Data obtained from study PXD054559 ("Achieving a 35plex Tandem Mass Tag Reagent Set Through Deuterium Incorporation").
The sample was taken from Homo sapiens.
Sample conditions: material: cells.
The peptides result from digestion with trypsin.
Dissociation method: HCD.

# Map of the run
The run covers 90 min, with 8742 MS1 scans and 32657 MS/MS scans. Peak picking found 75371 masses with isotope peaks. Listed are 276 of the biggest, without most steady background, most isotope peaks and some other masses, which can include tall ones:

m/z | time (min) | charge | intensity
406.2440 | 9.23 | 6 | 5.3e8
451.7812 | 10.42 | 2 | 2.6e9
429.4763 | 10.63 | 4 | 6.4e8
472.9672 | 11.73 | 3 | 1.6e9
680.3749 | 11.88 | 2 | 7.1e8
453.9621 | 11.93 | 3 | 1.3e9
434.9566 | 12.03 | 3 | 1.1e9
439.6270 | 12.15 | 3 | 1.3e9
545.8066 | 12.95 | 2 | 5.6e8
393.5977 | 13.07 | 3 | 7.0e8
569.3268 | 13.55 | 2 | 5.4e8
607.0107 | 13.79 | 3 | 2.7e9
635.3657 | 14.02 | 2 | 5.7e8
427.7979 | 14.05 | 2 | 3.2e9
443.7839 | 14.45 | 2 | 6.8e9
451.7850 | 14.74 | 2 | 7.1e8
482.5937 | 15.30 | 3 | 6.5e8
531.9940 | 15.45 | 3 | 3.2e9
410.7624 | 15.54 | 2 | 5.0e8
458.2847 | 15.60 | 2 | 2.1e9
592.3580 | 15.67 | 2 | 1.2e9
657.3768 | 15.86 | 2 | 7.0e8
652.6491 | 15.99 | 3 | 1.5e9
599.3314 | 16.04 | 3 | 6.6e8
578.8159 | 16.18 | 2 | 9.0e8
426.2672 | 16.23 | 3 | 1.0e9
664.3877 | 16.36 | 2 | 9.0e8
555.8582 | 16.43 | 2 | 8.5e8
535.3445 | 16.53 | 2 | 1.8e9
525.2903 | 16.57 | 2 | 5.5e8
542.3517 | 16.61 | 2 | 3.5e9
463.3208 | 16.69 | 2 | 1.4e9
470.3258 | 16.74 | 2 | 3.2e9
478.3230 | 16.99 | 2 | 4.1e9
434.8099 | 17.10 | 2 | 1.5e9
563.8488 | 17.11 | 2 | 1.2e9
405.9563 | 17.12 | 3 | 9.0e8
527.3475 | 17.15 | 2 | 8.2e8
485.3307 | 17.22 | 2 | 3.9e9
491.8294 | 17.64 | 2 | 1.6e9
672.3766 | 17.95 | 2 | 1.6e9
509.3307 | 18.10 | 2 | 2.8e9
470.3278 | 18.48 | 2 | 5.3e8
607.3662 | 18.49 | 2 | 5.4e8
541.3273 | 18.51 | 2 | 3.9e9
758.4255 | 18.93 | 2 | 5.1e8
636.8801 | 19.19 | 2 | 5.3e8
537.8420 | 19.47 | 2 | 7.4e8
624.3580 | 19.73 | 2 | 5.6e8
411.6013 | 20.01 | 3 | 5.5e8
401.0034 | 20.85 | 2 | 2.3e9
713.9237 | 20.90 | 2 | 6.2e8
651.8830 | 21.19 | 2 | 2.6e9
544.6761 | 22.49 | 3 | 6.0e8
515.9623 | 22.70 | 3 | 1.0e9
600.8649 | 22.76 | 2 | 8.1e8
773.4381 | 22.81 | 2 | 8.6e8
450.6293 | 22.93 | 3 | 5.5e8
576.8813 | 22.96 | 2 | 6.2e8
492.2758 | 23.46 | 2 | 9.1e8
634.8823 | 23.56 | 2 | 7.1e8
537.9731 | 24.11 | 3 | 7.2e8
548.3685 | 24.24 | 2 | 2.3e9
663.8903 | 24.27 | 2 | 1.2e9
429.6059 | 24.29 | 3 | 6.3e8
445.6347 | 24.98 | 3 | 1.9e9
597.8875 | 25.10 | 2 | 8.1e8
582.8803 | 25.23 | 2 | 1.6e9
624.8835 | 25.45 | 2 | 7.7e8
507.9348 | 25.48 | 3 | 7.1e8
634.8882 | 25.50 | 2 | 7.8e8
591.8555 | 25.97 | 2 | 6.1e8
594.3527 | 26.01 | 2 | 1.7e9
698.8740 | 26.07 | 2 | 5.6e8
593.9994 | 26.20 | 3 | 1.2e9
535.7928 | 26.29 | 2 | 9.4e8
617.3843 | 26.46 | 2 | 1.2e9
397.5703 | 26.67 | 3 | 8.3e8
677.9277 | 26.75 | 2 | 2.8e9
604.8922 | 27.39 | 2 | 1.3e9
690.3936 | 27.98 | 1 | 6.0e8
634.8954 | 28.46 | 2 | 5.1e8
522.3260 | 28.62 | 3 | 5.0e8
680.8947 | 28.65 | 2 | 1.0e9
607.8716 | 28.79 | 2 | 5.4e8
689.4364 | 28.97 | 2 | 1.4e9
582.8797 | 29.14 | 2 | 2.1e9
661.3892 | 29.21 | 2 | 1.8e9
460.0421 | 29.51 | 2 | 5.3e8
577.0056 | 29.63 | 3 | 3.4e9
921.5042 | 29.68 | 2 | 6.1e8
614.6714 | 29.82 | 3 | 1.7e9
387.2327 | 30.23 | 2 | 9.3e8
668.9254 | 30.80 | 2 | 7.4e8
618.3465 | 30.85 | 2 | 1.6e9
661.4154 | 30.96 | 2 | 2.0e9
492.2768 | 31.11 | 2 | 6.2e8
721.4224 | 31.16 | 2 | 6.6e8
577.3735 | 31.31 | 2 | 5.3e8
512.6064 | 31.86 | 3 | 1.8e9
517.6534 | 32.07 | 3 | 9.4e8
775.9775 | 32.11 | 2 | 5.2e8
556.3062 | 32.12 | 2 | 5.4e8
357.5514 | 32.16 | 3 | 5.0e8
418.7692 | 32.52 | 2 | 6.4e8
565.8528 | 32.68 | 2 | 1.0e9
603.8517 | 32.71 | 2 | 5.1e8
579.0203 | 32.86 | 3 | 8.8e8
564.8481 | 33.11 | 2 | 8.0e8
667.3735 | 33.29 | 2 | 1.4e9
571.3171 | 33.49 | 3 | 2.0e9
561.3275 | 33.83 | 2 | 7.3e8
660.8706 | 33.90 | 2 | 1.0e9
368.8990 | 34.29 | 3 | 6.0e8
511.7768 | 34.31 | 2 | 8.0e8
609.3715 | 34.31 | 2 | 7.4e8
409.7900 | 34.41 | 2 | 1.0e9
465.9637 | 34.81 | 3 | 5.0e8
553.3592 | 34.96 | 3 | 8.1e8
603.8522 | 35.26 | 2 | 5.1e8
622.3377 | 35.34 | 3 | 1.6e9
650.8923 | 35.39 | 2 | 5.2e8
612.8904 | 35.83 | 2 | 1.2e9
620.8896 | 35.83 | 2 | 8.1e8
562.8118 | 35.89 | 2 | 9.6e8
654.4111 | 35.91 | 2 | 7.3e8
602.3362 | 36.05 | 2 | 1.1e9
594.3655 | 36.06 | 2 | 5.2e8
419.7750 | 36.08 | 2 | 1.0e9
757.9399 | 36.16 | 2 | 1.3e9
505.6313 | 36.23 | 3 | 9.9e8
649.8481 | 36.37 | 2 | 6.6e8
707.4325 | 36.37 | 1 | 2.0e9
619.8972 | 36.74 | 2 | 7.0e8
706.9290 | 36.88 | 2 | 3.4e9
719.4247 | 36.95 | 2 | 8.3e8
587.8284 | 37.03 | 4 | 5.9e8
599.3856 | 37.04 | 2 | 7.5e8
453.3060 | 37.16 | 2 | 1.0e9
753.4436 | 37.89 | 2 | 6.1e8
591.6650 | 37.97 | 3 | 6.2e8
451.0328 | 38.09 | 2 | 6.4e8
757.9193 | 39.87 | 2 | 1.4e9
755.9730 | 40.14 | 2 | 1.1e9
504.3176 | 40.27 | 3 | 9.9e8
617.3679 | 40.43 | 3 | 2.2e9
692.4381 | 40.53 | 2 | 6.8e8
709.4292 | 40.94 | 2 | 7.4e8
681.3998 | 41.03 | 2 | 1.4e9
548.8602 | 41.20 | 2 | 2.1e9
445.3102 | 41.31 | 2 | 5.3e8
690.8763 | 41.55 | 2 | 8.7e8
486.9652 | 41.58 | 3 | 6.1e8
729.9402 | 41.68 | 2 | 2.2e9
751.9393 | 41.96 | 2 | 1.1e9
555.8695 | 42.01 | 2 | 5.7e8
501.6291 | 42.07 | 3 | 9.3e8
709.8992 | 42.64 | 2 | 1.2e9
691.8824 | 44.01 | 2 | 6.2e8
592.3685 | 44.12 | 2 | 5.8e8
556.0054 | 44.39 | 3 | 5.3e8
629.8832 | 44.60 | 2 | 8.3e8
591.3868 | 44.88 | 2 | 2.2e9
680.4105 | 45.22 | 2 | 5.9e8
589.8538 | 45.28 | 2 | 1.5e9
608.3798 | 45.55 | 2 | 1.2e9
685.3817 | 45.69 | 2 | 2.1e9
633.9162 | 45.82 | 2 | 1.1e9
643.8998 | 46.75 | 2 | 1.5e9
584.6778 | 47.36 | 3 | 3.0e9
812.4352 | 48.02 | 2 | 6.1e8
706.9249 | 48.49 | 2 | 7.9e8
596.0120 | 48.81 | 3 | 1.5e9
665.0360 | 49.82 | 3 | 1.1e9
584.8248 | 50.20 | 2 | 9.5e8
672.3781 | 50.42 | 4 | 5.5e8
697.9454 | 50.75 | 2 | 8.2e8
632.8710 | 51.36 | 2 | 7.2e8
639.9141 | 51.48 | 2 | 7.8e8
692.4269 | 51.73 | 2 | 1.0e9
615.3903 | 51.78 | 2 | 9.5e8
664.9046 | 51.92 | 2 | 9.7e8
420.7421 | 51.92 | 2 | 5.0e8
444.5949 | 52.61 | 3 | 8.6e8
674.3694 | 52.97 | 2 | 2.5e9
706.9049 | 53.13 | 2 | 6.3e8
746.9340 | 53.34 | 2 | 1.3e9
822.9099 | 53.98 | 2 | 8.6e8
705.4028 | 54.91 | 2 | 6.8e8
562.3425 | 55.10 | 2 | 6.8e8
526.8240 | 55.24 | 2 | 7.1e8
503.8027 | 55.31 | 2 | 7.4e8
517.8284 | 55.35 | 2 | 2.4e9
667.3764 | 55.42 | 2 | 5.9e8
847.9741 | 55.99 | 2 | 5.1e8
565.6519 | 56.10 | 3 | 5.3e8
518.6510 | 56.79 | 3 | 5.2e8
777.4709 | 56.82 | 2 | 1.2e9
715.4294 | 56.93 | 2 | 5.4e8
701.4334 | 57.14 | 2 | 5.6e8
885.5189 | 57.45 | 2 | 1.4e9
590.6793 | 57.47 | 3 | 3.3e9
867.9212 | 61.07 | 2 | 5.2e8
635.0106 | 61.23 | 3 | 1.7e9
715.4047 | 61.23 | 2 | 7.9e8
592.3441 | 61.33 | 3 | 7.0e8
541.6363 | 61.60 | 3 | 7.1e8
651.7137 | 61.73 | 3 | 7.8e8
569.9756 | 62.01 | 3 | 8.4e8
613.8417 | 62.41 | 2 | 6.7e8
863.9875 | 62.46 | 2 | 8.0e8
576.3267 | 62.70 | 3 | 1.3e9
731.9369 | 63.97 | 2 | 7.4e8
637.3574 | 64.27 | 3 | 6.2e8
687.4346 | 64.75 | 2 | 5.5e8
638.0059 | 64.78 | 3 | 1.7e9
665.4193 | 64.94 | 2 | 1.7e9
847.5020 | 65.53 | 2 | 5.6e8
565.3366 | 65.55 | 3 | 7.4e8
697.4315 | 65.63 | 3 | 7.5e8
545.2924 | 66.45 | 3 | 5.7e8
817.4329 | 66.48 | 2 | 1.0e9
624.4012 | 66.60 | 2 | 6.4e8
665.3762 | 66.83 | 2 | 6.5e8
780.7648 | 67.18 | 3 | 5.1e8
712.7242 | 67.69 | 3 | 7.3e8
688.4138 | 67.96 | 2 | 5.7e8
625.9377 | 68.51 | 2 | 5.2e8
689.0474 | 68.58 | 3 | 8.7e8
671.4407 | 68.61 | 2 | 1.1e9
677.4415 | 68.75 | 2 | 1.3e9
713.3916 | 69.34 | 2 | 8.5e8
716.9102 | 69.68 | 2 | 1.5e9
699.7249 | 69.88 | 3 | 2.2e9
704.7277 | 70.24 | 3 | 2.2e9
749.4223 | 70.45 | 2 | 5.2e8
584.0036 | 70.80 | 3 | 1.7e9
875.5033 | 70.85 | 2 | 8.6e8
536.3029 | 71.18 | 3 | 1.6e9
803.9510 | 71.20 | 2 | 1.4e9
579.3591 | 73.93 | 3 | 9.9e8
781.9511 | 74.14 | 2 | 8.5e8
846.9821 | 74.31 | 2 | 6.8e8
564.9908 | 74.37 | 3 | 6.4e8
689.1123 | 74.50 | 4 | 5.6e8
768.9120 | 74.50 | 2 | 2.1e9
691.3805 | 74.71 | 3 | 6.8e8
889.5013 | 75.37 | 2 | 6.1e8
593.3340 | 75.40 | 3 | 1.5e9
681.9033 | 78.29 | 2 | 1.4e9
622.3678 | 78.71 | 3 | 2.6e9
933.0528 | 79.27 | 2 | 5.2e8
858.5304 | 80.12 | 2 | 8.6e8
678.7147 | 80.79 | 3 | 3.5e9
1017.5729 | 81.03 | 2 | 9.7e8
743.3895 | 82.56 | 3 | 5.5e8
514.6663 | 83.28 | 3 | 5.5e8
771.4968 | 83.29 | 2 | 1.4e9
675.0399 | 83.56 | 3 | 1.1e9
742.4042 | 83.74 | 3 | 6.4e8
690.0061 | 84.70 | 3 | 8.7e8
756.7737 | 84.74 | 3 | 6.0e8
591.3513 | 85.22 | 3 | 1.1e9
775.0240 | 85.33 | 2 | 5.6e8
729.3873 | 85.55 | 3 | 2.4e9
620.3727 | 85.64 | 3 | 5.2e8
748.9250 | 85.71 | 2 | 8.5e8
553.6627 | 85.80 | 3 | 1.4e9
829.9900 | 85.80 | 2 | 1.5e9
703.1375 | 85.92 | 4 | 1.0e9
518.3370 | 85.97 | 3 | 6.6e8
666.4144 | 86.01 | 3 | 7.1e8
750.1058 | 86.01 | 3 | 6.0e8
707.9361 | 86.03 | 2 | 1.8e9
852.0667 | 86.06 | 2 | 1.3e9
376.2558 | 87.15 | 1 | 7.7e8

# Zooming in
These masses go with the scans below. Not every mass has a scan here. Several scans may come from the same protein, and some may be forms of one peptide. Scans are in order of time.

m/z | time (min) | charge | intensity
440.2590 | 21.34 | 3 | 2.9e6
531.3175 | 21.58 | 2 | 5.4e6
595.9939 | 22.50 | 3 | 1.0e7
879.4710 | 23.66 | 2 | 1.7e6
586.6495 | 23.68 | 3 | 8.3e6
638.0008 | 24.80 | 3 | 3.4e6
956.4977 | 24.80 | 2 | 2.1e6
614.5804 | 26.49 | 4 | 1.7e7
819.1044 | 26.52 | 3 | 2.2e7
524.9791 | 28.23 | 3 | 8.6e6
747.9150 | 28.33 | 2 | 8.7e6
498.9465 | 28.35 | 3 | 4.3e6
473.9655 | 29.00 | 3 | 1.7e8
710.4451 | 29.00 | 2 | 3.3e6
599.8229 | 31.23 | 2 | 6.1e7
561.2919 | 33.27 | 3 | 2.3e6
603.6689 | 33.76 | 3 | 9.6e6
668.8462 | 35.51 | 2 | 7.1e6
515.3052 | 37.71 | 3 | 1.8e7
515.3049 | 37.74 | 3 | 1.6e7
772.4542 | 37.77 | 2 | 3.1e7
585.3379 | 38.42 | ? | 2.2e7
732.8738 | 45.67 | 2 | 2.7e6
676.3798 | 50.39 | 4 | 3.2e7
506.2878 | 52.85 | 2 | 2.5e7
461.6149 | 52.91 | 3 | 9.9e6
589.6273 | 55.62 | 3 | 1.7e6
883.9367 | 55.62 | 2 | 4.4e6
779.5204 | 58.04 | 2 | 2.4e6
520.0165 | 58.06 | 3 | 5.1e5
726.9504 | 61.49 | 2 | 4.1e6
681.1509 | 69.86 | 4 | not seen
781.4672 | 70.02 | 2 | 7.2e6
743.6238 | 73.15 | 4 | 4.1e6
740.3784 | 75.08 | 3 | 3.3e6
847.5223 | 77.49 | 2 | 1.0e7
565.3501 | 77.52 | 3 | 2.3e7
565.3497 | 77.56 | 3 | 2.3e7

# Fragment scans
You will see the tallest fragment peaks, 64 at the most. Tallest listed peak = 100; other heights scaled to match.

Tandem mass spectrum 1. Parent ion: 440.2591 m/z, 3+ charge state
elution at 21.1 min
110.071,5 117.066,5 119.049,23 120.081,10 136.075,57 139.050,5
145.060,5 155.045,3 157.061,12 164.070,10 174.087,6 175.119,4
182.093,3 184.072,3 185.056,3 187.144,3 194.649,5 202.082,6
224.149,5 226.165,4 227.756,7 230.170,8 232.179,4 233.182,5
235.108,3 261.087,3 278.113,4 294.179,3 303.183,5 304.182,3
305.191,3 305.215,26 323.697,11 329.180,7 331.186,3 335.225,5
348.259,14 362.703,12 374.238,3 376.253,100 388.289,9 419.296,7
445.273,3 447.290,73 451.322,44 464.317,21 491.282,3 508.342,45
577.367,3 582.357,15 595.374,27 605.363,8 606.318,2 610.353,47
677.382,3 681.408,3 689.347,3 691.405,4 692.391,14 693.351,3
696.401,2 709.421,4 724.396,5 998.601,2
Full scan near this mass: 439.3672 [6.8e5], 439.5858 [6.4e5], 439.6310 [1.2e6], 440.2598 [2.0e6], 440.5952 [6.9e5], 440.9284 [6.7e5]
Proposed sequence: unidentified

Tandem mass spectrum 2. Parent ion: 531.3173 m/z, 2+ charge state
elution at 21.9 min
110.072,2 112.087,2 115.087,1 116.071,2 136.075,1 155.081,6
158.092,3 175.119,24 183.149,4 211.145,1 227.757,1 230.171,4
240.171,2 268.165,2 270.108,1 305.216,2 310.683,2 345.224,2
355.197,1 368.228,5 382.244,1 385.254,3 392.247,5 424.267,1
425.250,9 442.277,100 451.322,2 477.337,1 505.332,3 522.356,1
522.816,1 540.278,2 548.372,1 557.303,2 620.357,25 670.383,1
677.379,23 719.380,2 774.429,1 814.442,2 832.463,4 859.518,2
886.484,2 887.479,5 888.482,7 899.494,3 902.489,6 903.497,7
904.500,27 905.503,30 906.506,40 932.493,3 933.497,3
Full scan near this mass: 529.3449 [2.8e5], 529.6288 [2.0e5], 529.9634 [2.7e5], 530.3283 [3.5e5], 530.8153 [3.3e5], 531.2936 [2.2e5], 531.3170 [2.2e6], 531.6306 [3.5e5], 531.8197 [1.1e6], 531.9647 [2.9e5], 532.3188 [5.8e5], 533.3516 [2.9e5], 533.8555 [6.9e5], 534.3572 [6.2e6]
Proposed sequence: [+304.2071]-SIDGPIR (almost certain)
Matched peaks: y1 (175.119), y3 (385.254), y4 (442.277), y5 (557.303), y6 (670.383), b1 (392.247), b2 (505.332), b3 (620.357), b4 (677.379), b5 (774.429), y1-NH3 (158.092), y3-NH3 (368.228), y4-H2O (424.267), y4-NH3 (425.250), y5-NH3 (540.278), a2 (477.337), int. GP (155.081), int. PI-CO (183.149), int. PI (211.145), int. GPI (268.165), int. DGP (270.108), imm R-NH3 (112.087), whole tag (305.216)

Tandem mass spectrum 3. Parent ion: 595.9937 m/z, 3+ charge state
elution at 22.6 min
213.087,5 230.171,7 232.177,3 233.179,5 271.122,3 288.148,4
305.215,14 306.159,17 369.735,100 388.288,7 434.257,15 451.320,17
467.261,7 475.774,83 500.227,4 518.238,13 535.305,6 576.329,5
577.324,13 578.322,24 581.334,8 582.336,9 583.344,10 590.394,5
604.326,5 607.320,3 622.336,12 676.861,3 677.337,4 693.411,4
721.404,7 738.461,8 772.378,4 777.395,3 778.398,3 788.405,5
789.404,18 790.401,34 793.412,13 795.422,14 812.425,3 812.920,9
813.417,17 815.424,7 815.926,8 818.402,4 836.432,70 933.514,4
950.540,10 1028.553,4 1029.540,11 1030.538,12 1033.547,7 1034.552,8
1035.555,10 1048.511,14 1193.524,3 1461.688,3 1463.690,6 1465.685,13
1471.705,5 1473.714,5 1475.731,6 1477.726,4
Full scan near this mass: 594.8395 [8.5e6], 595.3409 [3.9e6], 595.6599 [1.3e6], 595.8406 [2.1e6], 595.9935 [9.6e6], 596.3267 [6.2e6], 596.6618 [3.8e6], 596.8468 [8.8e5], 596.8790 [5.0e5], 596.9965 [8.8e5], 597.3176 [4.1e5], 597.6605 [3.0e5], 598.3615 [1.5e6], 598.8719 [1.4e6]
Proposed sequence: [+304.2071]-ETSVDPDMRK[+304.2071] (almost certain)
Matched peaks: y1 (451.320), y3 (738.461), y3^2 (369.735), y5 (950.540), y5^2 (475.774), y9^2 (676.861), b1 (434.257), b2 (535.305), b3 (622.336), b4 (721.404), b5 (836.432), b7 (1048.511), y2-NH3 (590.394), y5-NH3 (933.514), y5-NH3^2 (467.261), b3-H2O (604.326), a4 (693.411), int. DP (213.087), int. MR (288.148), int. PDMR (500.227), whole tag (305.215)

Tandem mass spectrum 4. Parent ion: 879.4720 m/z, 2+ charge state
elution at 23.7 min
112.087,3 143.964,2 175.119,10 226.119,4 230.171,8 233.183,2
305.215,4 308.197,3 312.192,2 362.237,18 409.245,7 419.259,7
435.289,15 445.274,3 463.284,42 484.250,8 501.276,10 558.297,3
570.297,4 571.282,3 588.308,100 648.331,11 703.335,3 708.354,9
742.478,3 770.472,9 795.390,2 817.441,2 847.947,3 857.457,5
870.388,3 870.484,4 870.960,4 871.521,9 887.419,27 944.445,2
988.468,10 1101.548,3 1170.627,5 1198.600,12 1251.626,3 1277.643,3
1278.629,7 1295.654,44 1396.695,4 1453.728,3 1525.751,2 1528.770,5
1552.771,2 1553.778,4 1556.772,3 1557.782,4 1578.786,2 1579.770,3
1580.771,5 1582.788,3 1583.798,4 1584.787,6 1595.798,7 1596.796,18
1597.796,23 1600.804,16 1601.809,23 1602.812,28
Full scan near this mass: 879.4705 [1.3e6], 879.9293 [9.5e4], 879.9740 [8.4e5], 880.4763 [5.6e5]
Proposed sequence: [+304.2071]-GTPPLTPSDSPQTR (almost certain)
Matched peaks: y1 (175.119), y4 (501.276), y5 (588.308), y6 (703.335), y8 (887.419), y9 (988.468), y10 (1101.548), y11 (1198.600), y12 (1295.654), y12^2 (648.331), y13 (1396.695), b1 (362.237), b2 (463.284), b5 (770.472), b6 (871.521), b9 (1170.627), y4-NH3 (484.250), y5-H2O (570.297), y5-NH3 (571.282), y8-NH3 (870.388), y12-H2O (1277.643), y12-NH3 (1278.629), b2-H2O (445.274), a2 (435.289), a5 (742.478), parent-NH3^2 (870.960), int. PQ (226.119), int. PPL (308.197), int. PLT (312.192), int. TPPL (409.245), imm R-NH3 (112.087), whole tag (305.215)

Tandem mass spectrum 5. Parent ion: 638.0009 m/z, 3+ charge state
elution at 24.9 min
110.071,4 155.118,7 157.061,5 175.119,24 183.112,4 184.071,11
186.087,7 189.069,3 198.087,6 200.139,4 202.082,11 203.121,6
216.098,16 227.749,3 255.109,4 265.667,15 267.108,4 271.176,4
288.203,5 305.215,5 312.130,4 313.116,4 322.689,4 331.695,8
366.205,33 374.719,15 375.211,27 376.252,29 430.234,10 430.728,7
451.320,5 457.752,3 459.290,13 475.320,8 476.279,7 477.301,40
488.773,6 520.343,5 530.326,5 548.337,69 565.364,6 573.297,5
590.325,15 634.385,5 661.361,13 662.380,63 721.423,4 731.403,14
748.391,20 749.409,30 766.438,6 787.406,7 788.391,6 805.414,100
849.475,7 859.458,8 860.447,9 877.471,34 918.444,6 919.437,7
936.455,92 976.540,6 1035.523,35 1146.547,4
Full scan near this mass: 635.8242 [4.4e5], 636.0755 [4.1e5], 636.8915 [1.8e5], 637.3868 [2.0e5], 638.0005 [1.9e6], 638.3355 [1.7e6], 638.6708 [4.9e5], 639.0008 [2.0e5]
Proposed sequence: [+304.2071]-ATANSQVMGSANSTLR (almost certain)
Matched peaks: y1 (175.119), y2 (288.203), y4 (476.279), y5 (590.325), y6 (661.361), y7 (748.391), y8 (805.414), y9 (936.455), y10 (1035.523), b1 (376.252), b2 (477.301), b3 (548.337), b4 (662.380), b5 (749.409), b6 (877.471), b7 (976.540), y2-NH3 (271.176), y5-NH3 (573.297), y8-H2O (787.406), y8-NH3 (788.391), y9-H2O (918.444), y9-NH3 (919.437), y11-NH3 (1146.547), b2-H2O (459.290), b3-H2O (530.326), b5-H2O (731.403), b6-H2O (859.458), b6-NH3 (860.447), a3 (520.343), a4 (634.385), a6 (849.475), int. NS-H2O (184.071), int. AN (186.087), int. MG (189.069), int. SQ-H2O (198.087), int. NS (202.082), int. SQ (216.098), whole tag (305.215)

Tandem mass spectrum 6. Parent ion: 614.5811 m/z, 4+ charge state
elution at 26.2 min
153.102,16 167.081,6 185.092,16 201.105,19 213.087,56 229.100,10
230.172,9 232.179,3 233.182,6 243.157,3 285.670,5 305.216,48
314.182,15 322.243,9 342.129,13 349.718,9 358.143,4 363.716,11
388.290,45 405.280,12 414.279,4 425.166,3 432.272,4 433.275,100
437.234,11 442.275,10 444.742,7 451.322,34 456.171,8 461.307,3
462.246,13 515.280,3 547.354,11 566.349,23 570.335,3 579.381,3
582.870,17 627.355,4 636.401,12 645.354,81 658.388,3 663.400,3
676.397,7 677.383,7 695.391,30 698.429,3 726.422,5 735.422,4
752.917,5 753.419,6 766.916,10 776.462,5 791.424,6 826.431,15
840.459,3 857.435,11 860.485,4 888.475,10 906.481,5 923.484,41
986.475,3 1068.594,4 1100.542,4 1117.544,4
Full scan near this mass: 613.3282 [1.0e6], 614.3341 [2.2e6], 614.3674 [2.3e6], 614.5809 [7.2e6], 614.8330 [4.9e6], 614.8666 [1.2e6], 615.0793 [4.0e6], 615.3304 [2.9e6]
Proposed sequence: [+304.2071]-QPDPDENK[+304.2071]PMEDK[+304.2071] (almost certain)
Matched peaks: y1 (451.322), y2 (566.349), y3 (695.391), y4 (826.431), y5 (923.484), y5^2 (462.246), y7^2 (735.422), b1 (433.275), b3 (645.354), b5 (857.435), b6 (986.475), b8^2 (766.916), y3-H2O (677.383), y8-NH3^2 (791.424), a1 (405.280), int. PD-CO (185.092), int. PM-CO (201.105), int. PD (213.087), int. PM (229.100), int. PDE (342.129), int. PME (358.143), int. PDPD (425.166), int. PDEN (456.171), int. NK[+304.2071] (547.354), int. ENK[+304.2071]-H2O (658.388), int. ENK[+304.2071] (676.397), int. PDENK[+304.2071] (888.475), whole tag (305.216)

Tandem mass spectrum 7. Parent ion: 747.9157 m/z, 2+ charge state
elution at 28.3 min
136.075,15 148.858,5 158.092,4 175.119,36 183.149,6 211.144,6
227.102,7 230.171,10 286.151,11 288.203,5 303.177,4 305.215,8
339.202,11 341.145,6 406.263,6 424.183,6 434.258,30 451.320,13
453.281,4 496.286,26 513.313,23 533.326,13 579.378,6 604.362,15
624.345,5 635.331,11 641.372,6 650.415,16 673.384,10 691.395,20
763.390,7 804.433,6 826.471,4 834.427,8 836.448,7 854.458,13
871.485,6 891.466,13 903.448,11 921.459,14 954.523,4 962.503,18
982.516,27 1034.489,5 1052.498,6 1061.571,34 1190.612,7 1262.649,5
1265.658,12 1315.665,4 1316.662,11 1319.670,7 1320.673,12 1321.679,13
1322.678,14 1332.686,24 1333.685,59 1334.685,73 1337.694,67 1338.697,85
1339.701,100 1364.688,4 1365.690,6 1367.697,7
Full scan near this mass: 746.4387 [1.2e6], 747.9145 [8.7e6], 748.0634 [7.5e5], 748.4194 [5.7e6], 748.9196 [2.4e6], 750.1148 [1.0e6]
Proposed sequence: [+304.2071]-EVASYQPLQR (almost certain)
Matched peaks: y1 (175.119), y2 (303.177), y4 (513.313), y5 (641.372), y6 (804.433), y7 (891.466), y8 (962.503), y9 (1061.571), b1 (434.258), b2 (533.326), b3 (604.362), b4 (691.395), b5 (854.458), b6 (982.516), y1-NH3 (158.092), y2-NH3 (286.151), y4-NH3 (496.286), y5-NH3 (624.345), b4-H2O (673.384), b5-H2O (836.448), a1 (406.263), a6 (954.523), int. QPL (339.202), imm Y (136.075), whole tag (305.215)

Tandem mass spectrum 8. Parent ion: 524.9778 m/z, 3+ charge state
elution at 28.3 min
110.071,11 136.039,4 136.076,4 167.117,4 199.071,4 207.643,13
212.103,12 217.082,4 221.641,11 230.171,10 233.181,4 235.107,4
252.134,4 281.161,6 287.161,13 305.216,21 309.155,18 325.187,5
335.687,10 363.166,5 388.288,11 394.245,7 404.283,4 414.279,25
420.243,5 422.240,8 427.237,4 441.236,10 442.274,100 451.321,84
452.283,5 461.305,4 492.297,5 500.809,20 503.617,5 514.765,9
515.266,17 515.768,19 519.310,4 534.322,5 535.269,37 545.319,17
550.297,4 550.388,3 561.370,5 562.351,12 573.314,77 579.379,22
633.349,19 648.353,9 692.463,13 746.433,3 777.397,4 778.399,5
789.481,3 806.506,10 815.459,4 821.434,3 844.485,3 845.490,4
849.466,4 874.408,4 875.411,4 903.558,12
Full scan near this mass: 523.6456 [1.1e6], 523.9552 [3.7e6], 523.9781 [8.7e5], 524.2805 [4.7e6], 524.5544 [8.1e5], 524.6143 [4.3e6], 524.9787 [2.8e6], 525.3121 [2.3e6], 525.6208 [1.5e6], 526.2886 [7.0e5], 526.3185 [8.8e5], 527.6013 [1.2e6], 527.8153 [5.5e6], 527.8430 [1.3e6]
Proposed sequence: [+304.2071]-HMPPNLQK[+304.2071] (almost certain)
Matched peaks: y1 (451.321), y2 (579.379), y3 (692.463), y4 (806.506), y5 (903.558), y5^2 (452.283), y6^2 (500.809), b1 (442.274), b1^2 (221.641), b2 (573.314), b2^2 (287.161), b3^2 (335.687), b5^2 (441.236), y2-H2O (561.370), y2-NH3 (562.351), y4-NH3 (789.481), y6-NH3^2 (492.297), a1 (414.279), a2 (545.319), int. PN (212.103), int. PPN (309.155), int. PNL (325.187), int. PPNL (422.240), int. PPNLQ (550.297), imm H (110.071), whole tag (305.216)

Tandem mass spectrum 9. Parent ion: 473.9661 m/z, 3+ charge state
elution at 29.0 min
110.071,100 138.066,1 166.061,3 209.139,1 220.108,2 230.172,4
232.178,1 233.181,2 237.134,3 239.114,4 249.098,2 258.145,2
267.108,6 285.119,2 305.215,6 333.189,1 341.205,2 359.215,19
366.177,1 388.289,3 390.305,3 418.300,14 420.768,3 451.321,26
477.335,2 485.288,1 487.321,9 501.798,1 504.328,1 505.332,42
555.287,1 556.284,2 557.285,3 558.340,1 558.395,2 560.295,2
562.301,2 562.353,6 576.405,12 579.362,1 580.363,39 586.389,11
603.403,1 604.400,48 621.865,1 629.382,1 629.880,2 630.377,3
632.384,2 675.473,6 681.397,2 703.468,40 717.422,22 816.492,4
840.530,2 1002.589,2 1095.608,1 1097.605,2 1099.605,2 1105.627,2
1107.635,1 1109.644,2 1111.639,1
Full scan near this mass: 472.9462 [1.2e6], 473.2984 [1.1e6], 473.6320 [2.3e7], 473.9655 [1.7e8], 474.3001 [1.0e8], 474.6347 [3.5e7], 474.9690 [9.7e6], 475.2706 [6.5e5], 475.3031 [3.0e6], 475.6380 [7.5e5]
Proposed sequence: [+304.2071]-LSVVHEK[+304.2071] (almost certain)
Matched peaks: y1 (451.321), y2 (580.363), y3 (717.422), y3^2 (359.215), y4 (816.492), y6 (1002.589), y6^2 (501.798), b1 (418.300), b2 (505.332), b3 (604.400), b4 (703.468), b5 (840.530), b5^2 (420.768), b6^2 (485.288), y2-H2O (562.353), b2-H2O (487.321), b3-H2O (586.389), a1 (390.305), a2 (477.335), a3 (576.405), a4 (675.473), int. VH-CO (209.139), int. VH (237.134), int. HE-CO (239.114), int. HE-H2O (249.098), int. HE (267.108), int. VHE (366.177), imm H (110.071), whole tag (305.215)

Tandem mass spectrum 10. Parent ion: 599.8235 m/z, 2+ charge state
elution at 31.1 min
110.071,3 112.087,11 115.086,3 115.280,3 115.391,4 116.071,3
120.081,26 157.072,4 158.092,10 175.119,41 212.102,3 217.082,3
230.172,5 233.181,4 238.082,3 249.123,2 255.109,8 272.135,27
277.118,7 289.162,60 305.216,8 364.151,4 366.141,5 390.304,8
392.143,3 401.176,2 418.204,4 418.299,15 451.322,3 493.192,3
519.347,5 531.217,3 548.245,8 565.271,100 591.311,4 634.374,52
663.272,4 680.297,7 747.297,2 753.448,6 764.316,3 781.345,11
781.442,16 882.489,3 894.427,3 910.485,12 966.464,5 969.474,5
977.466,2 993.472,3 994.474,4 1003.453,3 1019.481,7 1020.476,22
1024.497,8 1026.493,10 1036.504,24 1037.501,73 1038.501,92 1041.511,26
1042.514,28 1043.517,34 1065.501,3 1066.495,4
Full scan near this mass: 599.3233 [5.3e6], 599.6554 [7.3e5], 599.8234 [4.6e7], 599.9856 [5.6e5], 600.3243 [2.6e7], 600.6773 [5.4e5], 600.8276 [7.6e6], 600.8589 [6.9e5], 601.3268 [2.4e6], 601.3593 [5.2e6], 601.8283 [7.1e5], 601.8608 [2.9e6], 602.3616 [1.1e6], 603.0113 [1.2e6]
Proposed sequence: [+304.2071]-ITDFENR (almost certain)
Matched peaks: y1 (175.119), y2 (289.162), y3 (418.204), y4 (565.271), y5 (680.297), y6 (781.345), b1 (418.299), b2 (519.347), b3 (634.374), b4 (781.442), b5 (910.485), y1-NH3 (158.092), y2-NH3 (272.135), y3-NH3 (401.176), y4-NH3 (548.245), y5-NH3 (663.272), y6-NH3 (764.316), a1 (390.304), a4 (753.448), a5 (882.489), parent-NH3^2 (591.311), int. TD (217.082), int. FE-CO (249.123), int. FE (277.118), int. TDF (364.151), int. DFE (392.143), int. TDFE (493.192), imm R-NH3 (112.087), imm F (120.081), whole tag (305.216)

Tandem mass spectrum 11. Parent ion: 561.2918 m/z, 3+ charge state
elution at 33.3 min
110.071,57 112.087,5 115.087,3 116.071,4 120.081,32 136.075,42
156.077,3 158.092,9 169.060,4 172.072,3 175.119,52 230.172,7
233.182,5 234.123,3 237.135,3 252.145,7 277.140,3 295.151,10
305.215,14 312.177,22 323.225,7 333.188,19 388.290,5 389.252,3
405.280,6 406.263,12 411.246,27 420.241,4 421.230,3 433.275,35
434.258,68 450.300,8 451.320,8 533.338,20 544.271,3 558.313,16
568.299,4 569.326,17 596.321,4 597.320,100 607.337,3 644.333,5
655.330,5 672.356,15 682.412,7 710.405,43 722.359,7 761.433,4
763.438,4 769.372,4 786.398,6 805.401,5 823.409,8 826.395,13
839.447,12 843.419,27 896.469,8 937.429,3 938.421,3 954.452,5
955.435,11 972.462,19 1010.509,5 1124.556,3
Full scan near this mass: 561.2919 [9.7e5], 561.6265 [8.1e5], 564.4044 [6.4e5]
Proposed sequence: [+304.2071]-EYLEGNNFVHR (almost certain)
Matched peaks: y1 (175.119), y2 (312.177), y3 (411.246), y4 (558.313), y5 (672.356), y6 (786.398), y7 (843.419), y8 (972.462), b1 (434.258), b2 (597.320), b3 (710.405), b4 (839.447), b5 (896.469), b6 (1010.509), b7 (1124.556), y1-NH3 (158.092), y2-NH3 (295.151), y5-NH3 (655.330), y6-NH3 (769.372), y7-NH3 (826.395), y8-H2O (954.452), y8-NH3 (955.435), a1 (406.263), a2 (569.326), a3 (682.412), int. GN (172.072), int. VH (237.135), imm H (110.071), imm R-NH3 (112.087), imm F (120.081), imm Y (136.075), whole tag (305.215)

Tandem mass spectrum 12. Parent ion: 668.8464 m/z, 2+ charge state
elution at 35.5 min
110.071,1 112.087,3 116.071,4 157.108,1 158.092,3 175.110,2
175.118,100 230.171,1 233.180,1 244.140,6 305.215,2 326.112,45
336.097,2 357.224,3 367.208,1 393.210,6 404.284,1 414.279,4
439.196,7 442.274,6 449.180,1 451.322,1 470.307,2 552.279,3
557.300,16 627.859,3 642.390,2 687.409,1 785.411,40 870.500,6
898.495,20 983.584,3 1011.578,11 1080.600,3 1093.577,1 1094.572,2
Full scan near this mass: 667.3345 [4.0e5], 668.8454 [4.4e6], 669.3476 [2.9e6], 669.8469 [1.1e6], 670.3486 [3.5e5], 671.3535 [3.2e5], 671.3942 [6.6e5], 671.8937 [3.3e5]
Proposed sequence: [+304.2071]-HDLDLIC[+47.9847]R (highly likely)
Matched peaks: y1 (175.118), y2 (326.112), y3 (439.196), y4 (552.279), b1 (442.274), b2 (557.300), b4 (785.411), b4^2 (393.210), b5 (898.495), b6 (1011.578), y1-H2O (157.108), y1-NH3 (158.092), a1 (414.279), a3 (642.390), a5 (870.500), a6 (983.584), imm H (110.071), imm R-NH3 (112.087), whole tag (305.215)

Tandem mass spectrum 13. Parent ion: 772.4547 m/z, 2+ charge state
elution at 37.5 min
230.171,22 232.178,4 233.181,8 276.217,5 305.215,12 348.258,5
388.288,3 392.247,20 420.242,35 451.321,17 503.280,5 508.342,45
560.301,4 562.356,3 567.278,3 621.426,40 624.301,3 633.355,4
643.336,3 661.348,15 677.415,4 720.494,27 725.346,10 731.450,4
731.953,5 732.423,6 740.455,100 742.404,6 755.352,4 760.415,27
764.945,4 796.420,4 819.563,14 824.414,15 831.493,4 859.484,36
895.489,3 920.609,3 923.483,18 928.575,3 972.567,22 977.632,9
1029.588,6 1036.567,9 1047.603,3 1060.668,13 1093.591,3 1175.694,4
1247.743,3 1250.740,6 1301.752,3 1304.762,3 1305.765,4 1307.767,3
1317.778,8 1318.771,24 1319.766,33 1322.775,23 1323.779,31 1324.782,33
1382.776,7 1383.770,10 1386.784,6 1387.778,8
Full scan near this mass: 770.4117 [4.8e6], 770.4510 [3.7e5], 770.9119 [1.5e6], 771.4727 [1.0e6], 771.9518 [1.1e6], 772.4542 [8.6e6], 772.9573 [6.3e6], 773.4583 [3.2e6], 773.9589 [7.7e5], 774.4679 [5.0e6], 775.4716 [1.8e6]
Proposed sequence: [+304.2071]-DM[+15.9949]GTVVLGK[+304.2071] (almost certain)
Matched peaks: y1 (451.321), y2 (508.342), y3 (621.426), y4 (720.494), y5 (819.563), y6 (920.609), y7 (977.632), b1 (420.242), b2 (567.278), b3 (624.301), b4 (725.346), b5 (824.414), b6 (923.483), b7 (1036.567), b8 (1093.591), y8-CH4SO (1060.668), b2-CH4SO (503.280), b3-CH4SO (560.301), b4-CH4SO (661.348), b5-CH4SO (760.415), b6-CH4SO (859.484), b7-CH4SO (972.567), b8-CH4SO (1029.588), a1 (392.247), a5 (796.420), a6 (895.489), parent-CH4SO^2 (740.455), whole tag (305.215)

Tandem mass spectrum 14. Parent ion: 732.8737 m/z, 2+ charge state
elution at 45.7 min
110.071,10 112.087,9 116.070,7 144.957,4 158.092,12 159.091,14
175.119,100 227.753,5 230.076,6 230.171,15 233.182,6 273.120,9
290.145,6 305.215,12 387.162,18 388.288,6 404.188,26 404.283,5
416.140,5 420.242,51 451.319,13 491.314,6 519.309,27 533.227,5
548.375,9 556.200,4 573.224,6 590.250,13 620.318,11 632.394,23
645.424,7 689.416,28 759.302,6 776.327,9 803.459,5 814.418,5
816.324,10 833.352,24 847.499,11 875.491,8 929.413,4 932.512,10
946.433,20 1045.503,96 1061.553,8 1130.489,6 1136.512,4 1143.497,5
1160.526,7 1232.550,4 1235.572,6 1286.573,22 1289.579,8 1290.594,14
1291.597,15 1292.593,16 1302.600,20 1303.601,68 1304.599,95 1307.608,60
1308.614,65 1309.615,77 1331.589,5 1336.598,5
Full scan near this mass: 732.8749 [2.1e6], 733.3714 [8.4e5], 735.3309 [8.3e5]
Proposed sequence: [+304.2071]-DVLGWGENDR (almost certain)
Matched peaks: y1 (175.119), y2 (290.145), y3 (404.188), y4 (533.227), y5 (590.250), y6 (776.327), y7 (833.352), y8 (946.433), y9 (1045.503), b1 (420.242), b2 (519.309), b3 (632.394), b4 (689.416), b5 (875.491), b6 (932.512), b7 (1061.553), y1-NH3 (158.092), y2-NH3 (273.120), y3-NH3 (387.162), y5-NH3 (573.224), y6-NH3 (759.302), y7-NH3 (816.324), y8-NH3 (929.413), a2 (491.314), a5 (847.499), int. ND (230.076), int. GEND (416.140), imm R-NH3 (112.087), imm W (159.091), whole tag (305.215)

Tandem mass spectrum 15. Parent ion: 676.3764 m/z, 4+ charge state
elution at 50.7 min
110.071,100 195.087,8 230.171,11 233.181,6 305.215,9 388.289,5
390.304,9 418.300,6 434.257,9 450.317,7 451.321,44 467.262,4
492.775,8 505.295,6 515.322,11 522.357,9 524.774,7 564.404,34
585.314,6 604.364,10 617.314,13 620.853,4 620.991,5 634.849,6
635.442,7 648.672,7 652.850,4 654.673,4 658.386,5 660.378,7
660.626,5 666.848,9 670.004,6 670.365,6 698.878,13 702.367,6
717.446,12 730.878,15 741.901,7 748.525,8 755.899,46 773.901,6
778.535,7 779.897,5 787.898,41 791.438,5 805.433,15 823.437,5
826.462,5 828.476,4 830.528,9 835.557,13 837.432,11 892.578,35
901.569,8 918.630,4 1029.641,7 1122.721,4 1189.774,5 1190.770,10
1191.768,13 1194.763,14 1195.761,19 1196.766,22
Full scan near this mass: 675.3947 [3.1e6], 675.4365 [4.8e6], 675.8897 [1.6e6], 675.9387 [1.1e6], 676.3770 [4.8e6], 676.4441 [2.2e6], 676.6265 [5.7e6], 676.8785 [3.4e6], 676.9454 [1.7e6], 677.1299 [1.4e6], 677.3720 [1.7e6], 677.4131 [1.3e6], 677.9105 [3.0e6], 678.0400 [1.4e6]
Proposed sequence: [+304.2071]-IM[+15.9949]RPDDANVAGNVHGGTILK[+304.2071] (almost certain)
Matched peaks: y1 (451.321), y2 (564.404), y4 (778.535), y5 (835.557), y6 (892.578), y7 (1029.641), y7^2 (515.322), b1 (418.300), b5^2 (467.262), b6^2 (524.774), b8^2 (617.314), b9^2 (666.848), b10^2 (702.367), b11^2 (730.878), b12^2 (787.898), b13^2 (837.432), a1 (390.304), parent-CH4SO^4 (660.378), int. HG (195.087), imm H (110.071), whole tag (305.215), parent-CH4SO^4 iso1 (660.626)

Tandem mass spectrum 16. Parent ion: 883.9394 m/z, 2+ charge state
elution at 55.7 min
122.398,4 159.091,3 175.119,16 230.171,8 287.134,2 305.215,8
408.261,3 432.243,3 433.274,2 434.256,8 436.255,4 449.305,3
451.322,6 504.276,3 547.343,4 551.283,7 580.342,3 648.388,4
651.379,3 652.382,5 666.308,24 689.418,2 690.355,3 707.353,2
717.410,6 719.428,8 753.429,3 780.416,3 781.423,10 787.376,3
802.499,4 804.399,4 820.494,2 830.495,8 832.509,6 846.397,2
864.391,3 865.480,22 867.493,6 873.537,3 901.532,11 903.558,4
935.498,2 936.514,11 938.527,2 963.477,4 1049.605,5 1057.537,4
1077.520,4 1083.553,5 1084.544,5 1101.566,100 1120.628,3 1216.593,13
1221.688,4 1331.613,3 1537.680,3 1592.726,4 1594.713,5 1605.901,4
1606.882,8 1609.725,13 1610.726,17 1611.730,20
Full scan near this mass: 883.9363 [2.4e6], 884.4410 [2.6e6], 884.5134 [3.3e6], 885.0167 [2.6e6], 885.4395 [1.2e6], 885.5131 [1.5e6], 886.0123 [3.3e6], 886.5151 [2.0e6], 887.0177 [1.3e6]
Proposed sequence: [+304.2071]-MDDPTVNWSIER (almost certain)
Matched peaks: y1 (175.119), y4 (504.276), y5 (690.355), y6 (804.399), y9 (1101.566), y10 (1216.593), y11 (1331.613), b1 (436.255), b2 (551.283), b3 (666.308), b6 (963.477), b7 (1077.520), y2-NH3 (287.134), y6-NH3 (787.376), y9-H2O (1083.553), y9-NH3 (1084.544), b5-H2O (846.397), a1 (408.261), imm W (159.091), whole tag (305.215)

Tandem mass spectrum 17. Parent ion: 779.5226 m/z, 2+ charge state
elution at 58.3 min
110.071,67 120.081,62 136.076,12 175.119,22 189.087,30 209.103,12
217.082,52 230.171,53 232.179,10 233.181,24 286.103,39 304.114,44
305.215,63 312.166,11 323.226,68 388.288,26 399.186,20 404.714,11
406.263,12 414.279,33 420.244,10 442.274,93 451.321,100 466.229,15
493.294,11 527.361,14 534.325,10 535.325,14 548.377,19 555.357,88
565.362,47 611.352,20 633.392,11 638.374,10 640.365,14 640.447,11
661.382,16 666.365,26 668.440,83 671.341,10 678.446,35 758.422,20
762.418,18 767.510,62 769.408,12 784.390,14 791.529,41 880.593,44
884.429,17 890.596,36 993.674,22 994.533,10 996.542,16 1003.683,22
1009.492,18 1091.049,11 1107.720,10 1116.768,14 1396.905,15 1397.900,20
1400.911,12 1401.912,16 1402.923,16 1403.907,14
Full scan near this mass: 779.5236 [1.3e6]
Proposed sequence: [+304.2071]-HLIVLINK[+304.2071] (almost certain)
Matched peaks: y1 (451.321), y2 (565.362), y3 (678.446), y4 (791.529), y5 (890.596), y6 (1003.683), y7 (1116.768), b1 (442.274), b2 (555.357), b3 (668.440), b4 (767.510), b5 (880.593), b6 (993.674), b7 (1107.720), a1 (414.279), a2 (527.361), a3 (640.447), imm H (110.071), whole tag (305.215)

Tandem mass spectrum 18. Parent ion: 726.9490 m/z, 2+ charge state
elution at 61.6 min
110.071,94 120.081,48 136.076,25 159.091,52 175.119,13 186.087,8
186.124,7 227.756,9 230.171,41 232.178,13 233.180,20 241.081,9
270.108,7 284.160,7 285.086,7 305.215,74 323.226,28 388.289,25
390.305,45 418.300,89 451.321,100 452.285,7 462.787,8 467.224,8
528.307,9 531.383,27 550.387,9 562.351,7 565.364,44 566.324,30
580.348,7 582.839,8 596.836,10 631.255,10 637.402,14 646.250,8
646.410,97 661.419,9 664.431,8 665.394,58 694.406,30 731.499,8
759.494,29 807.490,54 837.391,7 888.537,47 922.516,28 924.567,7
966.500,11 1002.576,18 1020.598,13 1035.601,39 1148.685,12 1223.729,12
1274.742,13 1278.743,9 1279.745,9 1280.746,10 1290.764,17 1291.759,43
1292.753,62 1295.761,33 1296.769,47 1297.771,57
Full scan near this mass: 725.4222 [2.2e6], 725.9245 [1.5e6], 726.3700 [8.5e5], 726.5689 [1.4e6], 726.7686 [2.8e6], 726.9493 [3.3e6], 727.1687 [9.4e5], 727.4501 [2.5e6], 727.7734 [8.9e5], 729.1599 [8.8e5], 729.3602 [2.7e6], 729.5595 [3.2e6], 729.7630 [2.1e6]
Proposed sequence: [+304.2071]-ILDLENK[+304.2071] (more likely than not) / [+304.2071]-LLDIENK[+304.2071] (less likely)
Leucine and isoleucine cannot be told apart here.
Matched peaks, taking the likeliest candidate: y1 (451.321), y2 (565.364), y3 (694.406), y4 (807.490), y5 (922.516), y6 (1035.601), b1 (418.300), b2 (531.383), b3 (646.410), b4 (759.494), b5 (888.537), b6 (1002.576), a1 (390.305), a4 (731.499), whole tag (305.215)

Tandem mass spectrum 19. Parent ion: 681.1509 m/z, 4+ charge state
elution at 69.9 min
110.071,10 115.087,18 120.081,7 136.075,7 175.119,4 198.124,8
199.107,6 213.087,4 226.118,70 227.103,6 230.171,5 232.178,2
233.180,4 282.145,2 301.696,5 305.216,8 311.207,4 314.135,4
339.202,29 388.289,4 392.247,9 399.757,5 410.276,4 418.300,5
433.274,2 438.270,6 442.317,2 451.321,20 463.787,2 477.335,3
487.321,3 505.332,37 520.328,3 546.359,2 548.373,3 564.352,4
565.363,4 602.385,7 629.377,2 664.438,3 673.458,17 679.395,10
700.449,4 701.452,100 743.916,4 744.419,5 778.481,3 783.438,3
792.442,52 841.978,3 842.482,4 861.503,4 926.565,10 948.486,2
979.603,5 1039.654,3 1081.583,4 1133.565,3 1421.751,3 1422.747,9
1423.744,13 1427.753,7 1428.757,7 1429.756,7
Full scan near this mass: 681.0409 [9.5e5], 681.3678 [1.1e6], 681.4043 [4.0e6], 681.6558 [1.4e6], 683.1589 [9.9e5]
Proposed sequence: [+304.2071]-SLPVPQLVPETEDEK[+304.2071]K[+304.2071] (almost certain)
Matched peaks: y1 (451.321), y2^2 (442.317), y4^2 (564.352), y6^2 (679.395), y7^2 (743.916), y8^2 (792.442), y9^2 (841.978), b1 (392.247), b2 (505.332), b3 (602.385), b4 (701.452), b6 (926.565), b7 (1039.654), y8-H2O^2 (783.438), b2-H2O (487.321), a2 (477.335), a4 (673.458), int. PQ-CO (198.124), int. PE-CO (199.107), int. PQ (226.118), int. PE (227.103), int. PQL (339.202), int. VPQL (438.270), whole tag (305.216), y7^2 iso1 (744.419), y9^2 iso1 (842.482)

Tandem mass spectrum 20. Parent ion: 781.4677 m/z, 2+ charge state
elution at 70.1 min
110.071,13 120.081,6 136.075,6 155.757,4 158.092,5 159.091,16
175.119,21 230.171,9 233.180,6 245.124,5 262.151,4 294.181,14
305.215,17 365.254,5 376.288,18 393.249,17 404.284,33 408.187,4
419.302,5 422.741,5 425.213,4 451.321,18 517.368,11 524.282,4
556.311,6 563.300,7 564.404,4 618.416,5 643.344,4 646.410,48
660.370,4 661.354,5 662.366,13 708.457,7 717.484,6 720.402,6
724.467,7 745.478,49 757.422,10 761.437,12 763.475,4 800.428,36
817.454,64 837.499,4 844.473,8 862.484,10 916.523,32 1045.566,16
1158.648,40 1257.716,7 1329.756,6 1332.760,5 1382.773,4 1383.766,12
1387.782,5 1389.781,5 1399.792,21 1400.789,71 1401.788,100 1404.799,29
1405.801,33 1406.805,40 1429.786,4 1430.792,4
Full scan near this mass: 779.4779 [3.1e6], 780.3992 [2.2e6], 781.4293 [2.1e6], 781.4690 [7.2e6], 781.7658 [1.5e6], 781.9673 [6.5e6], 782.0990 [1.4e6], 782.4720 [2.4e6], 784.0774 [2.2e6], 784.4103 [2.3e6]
Proposed sequence: [+304.2071]-VLEVPPVVYSR (almost certain)
Matched peaks: y1 (175.119), y2 (262.151), y3 (425.213), y4 (524.282), y6 (720.402), y7 (817.454), y8 (916.523), y9 (1045.566), y10 (1158.648), b1 (404.284), b2 (517.368), b3 (646.410), b4 (745.478), y1-NH3 (158.092), y2-NH3 (245.124), y3-NH3 (408.187), y7-NH3 (800.428), a1 (376.288), a3 (618.416), a4 (717.484), int. VPP (294.181), int. VPPV (393.249), int. PPVVY (556.311), int. PPVVYS (643.344), imm Y (136.075), whole tag (305.215)
Likely co-fragmented peptide: [+304.2071]-EEVVTVETWQEGSLK[+304.2071] [z=3] - y1 (451.321), b2 (563.300), y2 (564.404), b3 (662.366), y4 (708.457), b4 (761.437), y5 (837.499), b5 (862.484)

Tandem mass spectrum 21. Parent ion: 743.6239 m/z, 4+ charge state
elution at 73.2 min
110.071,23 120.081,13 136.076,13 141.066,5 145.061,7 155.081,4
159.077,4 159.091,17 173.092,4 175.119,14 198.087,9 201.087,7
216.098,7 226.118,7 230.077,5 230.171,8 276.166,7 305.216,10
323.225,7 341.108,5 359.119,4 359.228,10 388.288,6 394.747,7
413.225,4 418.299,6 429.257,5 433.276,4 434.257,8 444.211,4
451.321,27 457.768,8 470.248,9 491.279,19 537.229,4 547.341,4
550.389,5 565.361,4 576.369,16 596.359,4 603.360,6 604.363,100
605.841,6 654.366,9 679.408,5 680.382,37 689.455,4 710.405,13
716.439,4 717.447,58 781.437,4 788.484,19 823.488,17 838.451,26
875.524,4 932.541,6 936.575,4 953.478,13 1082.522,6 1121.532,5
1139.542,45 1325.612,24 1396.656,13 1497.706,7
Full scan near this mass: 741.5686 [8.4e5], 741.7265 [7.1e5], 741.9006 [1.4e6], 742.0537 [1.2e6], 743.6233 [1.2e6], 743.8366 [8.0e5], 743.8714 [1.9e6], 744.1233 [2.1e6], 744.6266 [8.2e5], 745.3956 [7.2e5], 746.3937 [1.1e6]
Proposed sequence: [+304.2071]-EGLLASGAEGGDLTAWGEDGTPLGHTR (almost certain)
Matched peaks: y1 (175.119), y2 (276.166), y3 (413.225), y4 (470.248), y6 (680.382), y7 (781.437), y8 (838.451), y9 (953.478), y10 (1082.522), y11 (1139.542), y12 (1325.612), y13 (1396.656), y14 (1497.706), b1 (434.257), b2 (491.279), b3 (604.363), b4 (717.447), b5 (788.484), b6 (875.524), b7 (932.541), y11-H2O (1121.532), a3 (576.369), a4 (689.455), int. AS-H2O (141.066), int. SG (145.061), int. TA-H2O (155.081), int. AS (159.077), int. TA (173.092), int. ASG-H2O (198.087), int. AE (201.087), int. ASG (216.098), int. GGD (230.077), int. EGGD (359.119), imm H (110.071), imm W (159.091), whole tag (305.216)

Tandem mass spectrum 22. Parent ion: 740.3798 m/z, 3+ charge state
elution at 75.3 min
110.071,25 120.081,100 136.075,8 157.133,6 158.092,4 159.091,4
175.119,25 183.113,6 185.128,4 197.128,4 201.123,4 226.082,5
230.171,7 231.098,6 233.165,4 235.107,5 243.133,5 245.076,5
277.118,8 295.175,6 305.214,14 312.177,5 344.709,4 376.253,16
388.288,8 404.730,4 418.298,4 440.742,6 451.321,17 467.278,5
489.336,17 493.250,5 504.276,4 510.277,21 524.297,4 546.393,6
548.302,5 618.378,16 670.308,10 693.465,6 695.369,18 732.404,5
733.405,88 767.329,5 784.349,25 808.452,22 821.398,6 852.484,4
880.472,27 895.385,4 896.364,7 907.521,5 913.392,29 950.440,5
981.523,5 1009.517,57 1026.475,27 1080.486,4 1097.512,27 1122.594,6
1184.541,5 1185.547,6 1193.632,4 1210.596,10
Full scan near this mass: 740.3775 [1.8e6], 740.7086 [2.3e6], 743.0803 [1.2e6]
Proposed sequence: [+304.2071]-AIEDFELALENC[+57.0215]PTHR (highly likely)
Matched peaks: y1 (175.119), y2 (312.177), y4 (510.277), y5 (670.308), y6 (784.349), y7 (913.392), y8 (1026.475), y9 (1097.512), y10 (1210.596), b1 (376.253), b2 (489.336), b3 (618.378), b4 (733.405), b5 (880.472), b6 (1009.517), b7 (1122.594), b8 (1193.632), y1-NH3 (158.092), y4-NH3 (493.250), y6-NH3 (767.329), y7-H2O (895.385), y7-NH3 (896.364), y9-NH3 (1080.486), a6 (981.523), int. LA-CO (157.133), int. LA (185.128), int. IE (243.133), int. ED (245.076), int. FE (277.118), imm H (110.071), imm F (120.081), whole tag (305.214)

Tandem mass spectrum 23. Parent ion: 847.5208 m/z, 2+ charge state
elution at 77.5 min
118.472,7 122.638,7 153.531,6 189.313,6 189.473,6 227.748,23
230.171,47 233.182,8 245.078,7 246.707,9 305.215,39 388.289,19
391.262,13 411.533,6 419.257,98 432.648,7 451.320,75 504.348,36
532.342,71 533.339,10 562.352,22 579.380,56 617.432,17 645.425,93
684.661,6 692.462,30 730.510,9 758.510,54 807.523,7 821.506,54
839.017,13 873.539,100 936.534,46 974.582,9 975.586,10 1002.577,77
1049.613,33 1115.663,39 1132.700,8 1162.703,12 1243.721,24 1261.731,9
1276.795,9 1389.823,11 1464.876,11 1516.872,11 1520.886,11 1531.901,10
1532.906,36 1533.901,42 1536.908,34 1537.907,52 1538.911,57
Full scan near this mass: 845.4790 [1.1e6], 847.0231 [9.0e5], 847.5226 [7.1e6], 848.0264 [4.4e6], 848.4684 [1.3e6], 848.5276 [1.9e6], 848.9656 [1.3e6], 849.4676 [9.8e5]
Proposed sequence: [+304.2071]-NLLLDELQK[+304.2071] (almost certain)
Matched peaks: y1 (451.320), y2 (579.380), y3 (692.462), y4 (821.506), y5 (936.534), y6 (1049.613), y7 (1162.703), b1 (419.257), b2 (532.342), b3 (645.425), b4 (758.510), b5 (873.539), b6 (1002.577), b7 (1115.663), b8 (1243.721), y2-NH3 (562.352), a1 (391.262), a2 (504.348), a3 (617.432), a4 (730.510), a6 (974.582), int. DE (245.078), whole tag (305.215), a6 iso1 (975.586)

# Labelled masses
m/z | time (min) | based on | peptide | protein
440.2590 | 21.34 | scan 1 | unknown | -
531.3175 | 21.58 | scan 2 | [+304.2071]-SIDGPIR | GSPT2
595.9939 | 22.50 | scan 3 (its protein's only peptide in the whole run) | [+304.2071]-ETSVDPDMRK[+304.2071] | SPR (rests on one peptide)
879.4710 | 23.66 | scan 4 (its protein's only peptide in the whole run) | [+304.2071]-GTPPLTPSDSPQTR | ZCCHC8 (rests on one peptide)
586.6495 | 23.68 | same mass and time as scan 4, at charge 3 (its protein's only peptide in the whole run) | [+304.2071]-GTPPLTPSDSPQTR | ZCCHC8 (rests on one peptide)
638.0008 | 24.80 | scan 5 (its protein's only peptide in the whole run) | [+304.2071]-ATANSQVMGSANSTLR | GPRC5C (rests on one peptide)
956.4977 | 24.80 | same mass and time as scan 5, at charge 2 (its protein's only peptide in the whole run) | [+304.2071]-ATANSQVMGSANSTLR | GPRC5C (rests on one peptide)
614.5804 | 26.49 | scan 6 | [+304.2071]-QPDPDENK[+304.2071]PMEDK[+304.2071] | CAST
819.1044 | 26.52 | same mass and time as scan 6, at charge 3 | [+304.2071]-QPDPDENK[+304.2071]PMEDK[+304.2071] | CAST
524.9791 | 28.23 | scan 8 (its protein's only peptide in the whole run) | [+304.2071]-HMPPNLQK[+304.2071] | GINS4 (rests on one peptide)
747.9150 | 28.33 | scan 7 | [+304.2071]-EVASYQPLQR | NSUN6
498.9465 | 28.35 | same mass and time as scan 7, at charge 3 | [+304.2071]-EVASYQPLQR | NSUN6
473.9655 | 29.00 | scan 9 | [+304.2071]-LSVVHEK[+304.2071] | CAST
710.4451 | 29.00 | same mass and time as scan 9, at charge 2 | [+304.2071]-LSVVHEK[+304.2071] | CAST
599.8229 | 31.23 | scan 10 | [+304.2071]-ITDFENR | USP7
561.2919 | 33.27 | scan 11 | [+304.2071]-EYLEGNNFVHR | CSK
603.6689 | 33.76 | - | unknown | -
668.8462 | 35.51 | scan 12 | [+304.2071]-HDLDLIC[+47.9847]R | PPP1CC (or a close relative)
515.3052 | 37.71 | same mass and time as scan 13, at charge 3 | [+304.2071]-DM[+15.9949]GTVVLGK[+304.2071] | GSPT2 (or a close relative)
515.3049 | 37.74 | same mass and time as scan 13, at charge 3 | [+304.2071]-DM[+15.9949]GTVVLGK[+304.2071] | GSPT2 (or a close relative)
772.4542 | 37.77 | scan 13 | [+304.2071]-DM[+15.9949]GTVVLGK[+304.2071] | GSPT2 (or a close relative)
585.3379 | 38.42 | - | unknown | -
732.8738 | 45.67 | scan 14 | [+304.2071]-DVLGWGENDR | PPP1CC
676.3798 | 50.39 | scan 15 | [+304.2071]-IM[+15.9949]RPDDANVAGNVHGGTILK[+304.2071] | ACOT7
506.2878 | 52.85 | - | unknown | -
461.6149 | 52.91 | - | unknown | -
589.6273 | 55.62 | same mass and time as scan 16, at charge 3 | [+304.2071]-MDDPTVNWSIER | GSPT2
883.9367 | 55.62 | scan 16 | [+304.2071]-MDDPTVNWSIER | GSPT2
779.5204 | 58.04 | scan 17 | [+304.2071]-HLIVLINK[+304.2071] | GSPT2 (or a close relative)
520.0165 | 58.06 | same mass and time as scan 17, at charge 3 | [+304.2071]-HLIVLINK[+304.2071] | GSPT2 (or a close relative)
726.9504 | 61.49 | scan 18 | [+304.2071]-ILDLENK[+304.2071] (I or L uncertain) | WDR53 (or a close relative)
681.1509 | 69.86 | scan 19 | [+304.2071]-SLPVPQLVPETEDEK[+304.2071]K[+304.2071] | ACOT7
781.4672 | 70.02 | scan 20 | [+304.2071]-VLEVPPVVYSR | ACOT7
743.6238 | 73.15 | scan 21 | [+304.2071]-EGLLASGAEGGDLTAWGEDGTPLGHTR | WDR53
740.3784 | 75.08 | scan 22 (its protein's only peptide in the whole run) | [+304.2071]-AIEDFELALENC[+57.0215]PTHR | TTC14 (rests on one peptide)
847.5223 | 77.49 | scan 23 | [+304.2071]-NLLLDELQK[+304.2071] | NSUN6
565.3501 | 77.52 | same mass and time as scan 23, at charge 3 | [+304.2071]-NLLLDELQK[+304.2071] | NSUN6
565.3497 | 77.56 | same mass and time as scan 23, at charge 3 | [+304.2071]-NLLLDELQK[+304.2071] | NSUN6

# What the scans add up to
- Scans 2, 13, 16 and 17: 4 peptides of Eukaryotic peptide chain release factor GTP-binding subunit ERF3B (GSPT2, Q8IYD1). These scans cover residues 343-362, 426-432 and 441-449 of its 628 residues. 2 of the peptides could also come from a close relative.
- Scans 6 and 9: 2 peptides of Calpastatin (CAST, P20810). These scans cover residues 44-50 and 582-594 of its 708 residues.
- Scans 7 and 23: 2 peptides of tRNA (cytosine(72)-C(5))-methyltransferase NSUN6 (NSUN6, Q8TEA1). These scans cover residues 69-77 and 343-352 of its 469 residues.
- Scans 12 and 14: 2 peptides of Serine/threonine-protein phosphatase PP1-gamma catalytic subunit (PPP1CC, P36873). These scans cover residues 212-221 and 239-246 of its 323 residues. 1 of the peptides could also come from a close relative.
- Scans 15, 19 and 20: 3 peptides of Cytosolic acyl coenzyme A thioester hydrolase (ACOT7, O00154). These scans cover residues 59-78, 173-183 and 341-356 of its 380 residues.
- Scans 18 and 21: 2 peptides of WD repeat-containing protein 53 (WDR53, Q7Z5U6). These scans cover residues 21-47 and 120-126 of its 358 residues. 1 of the peptides could also come from a close relative.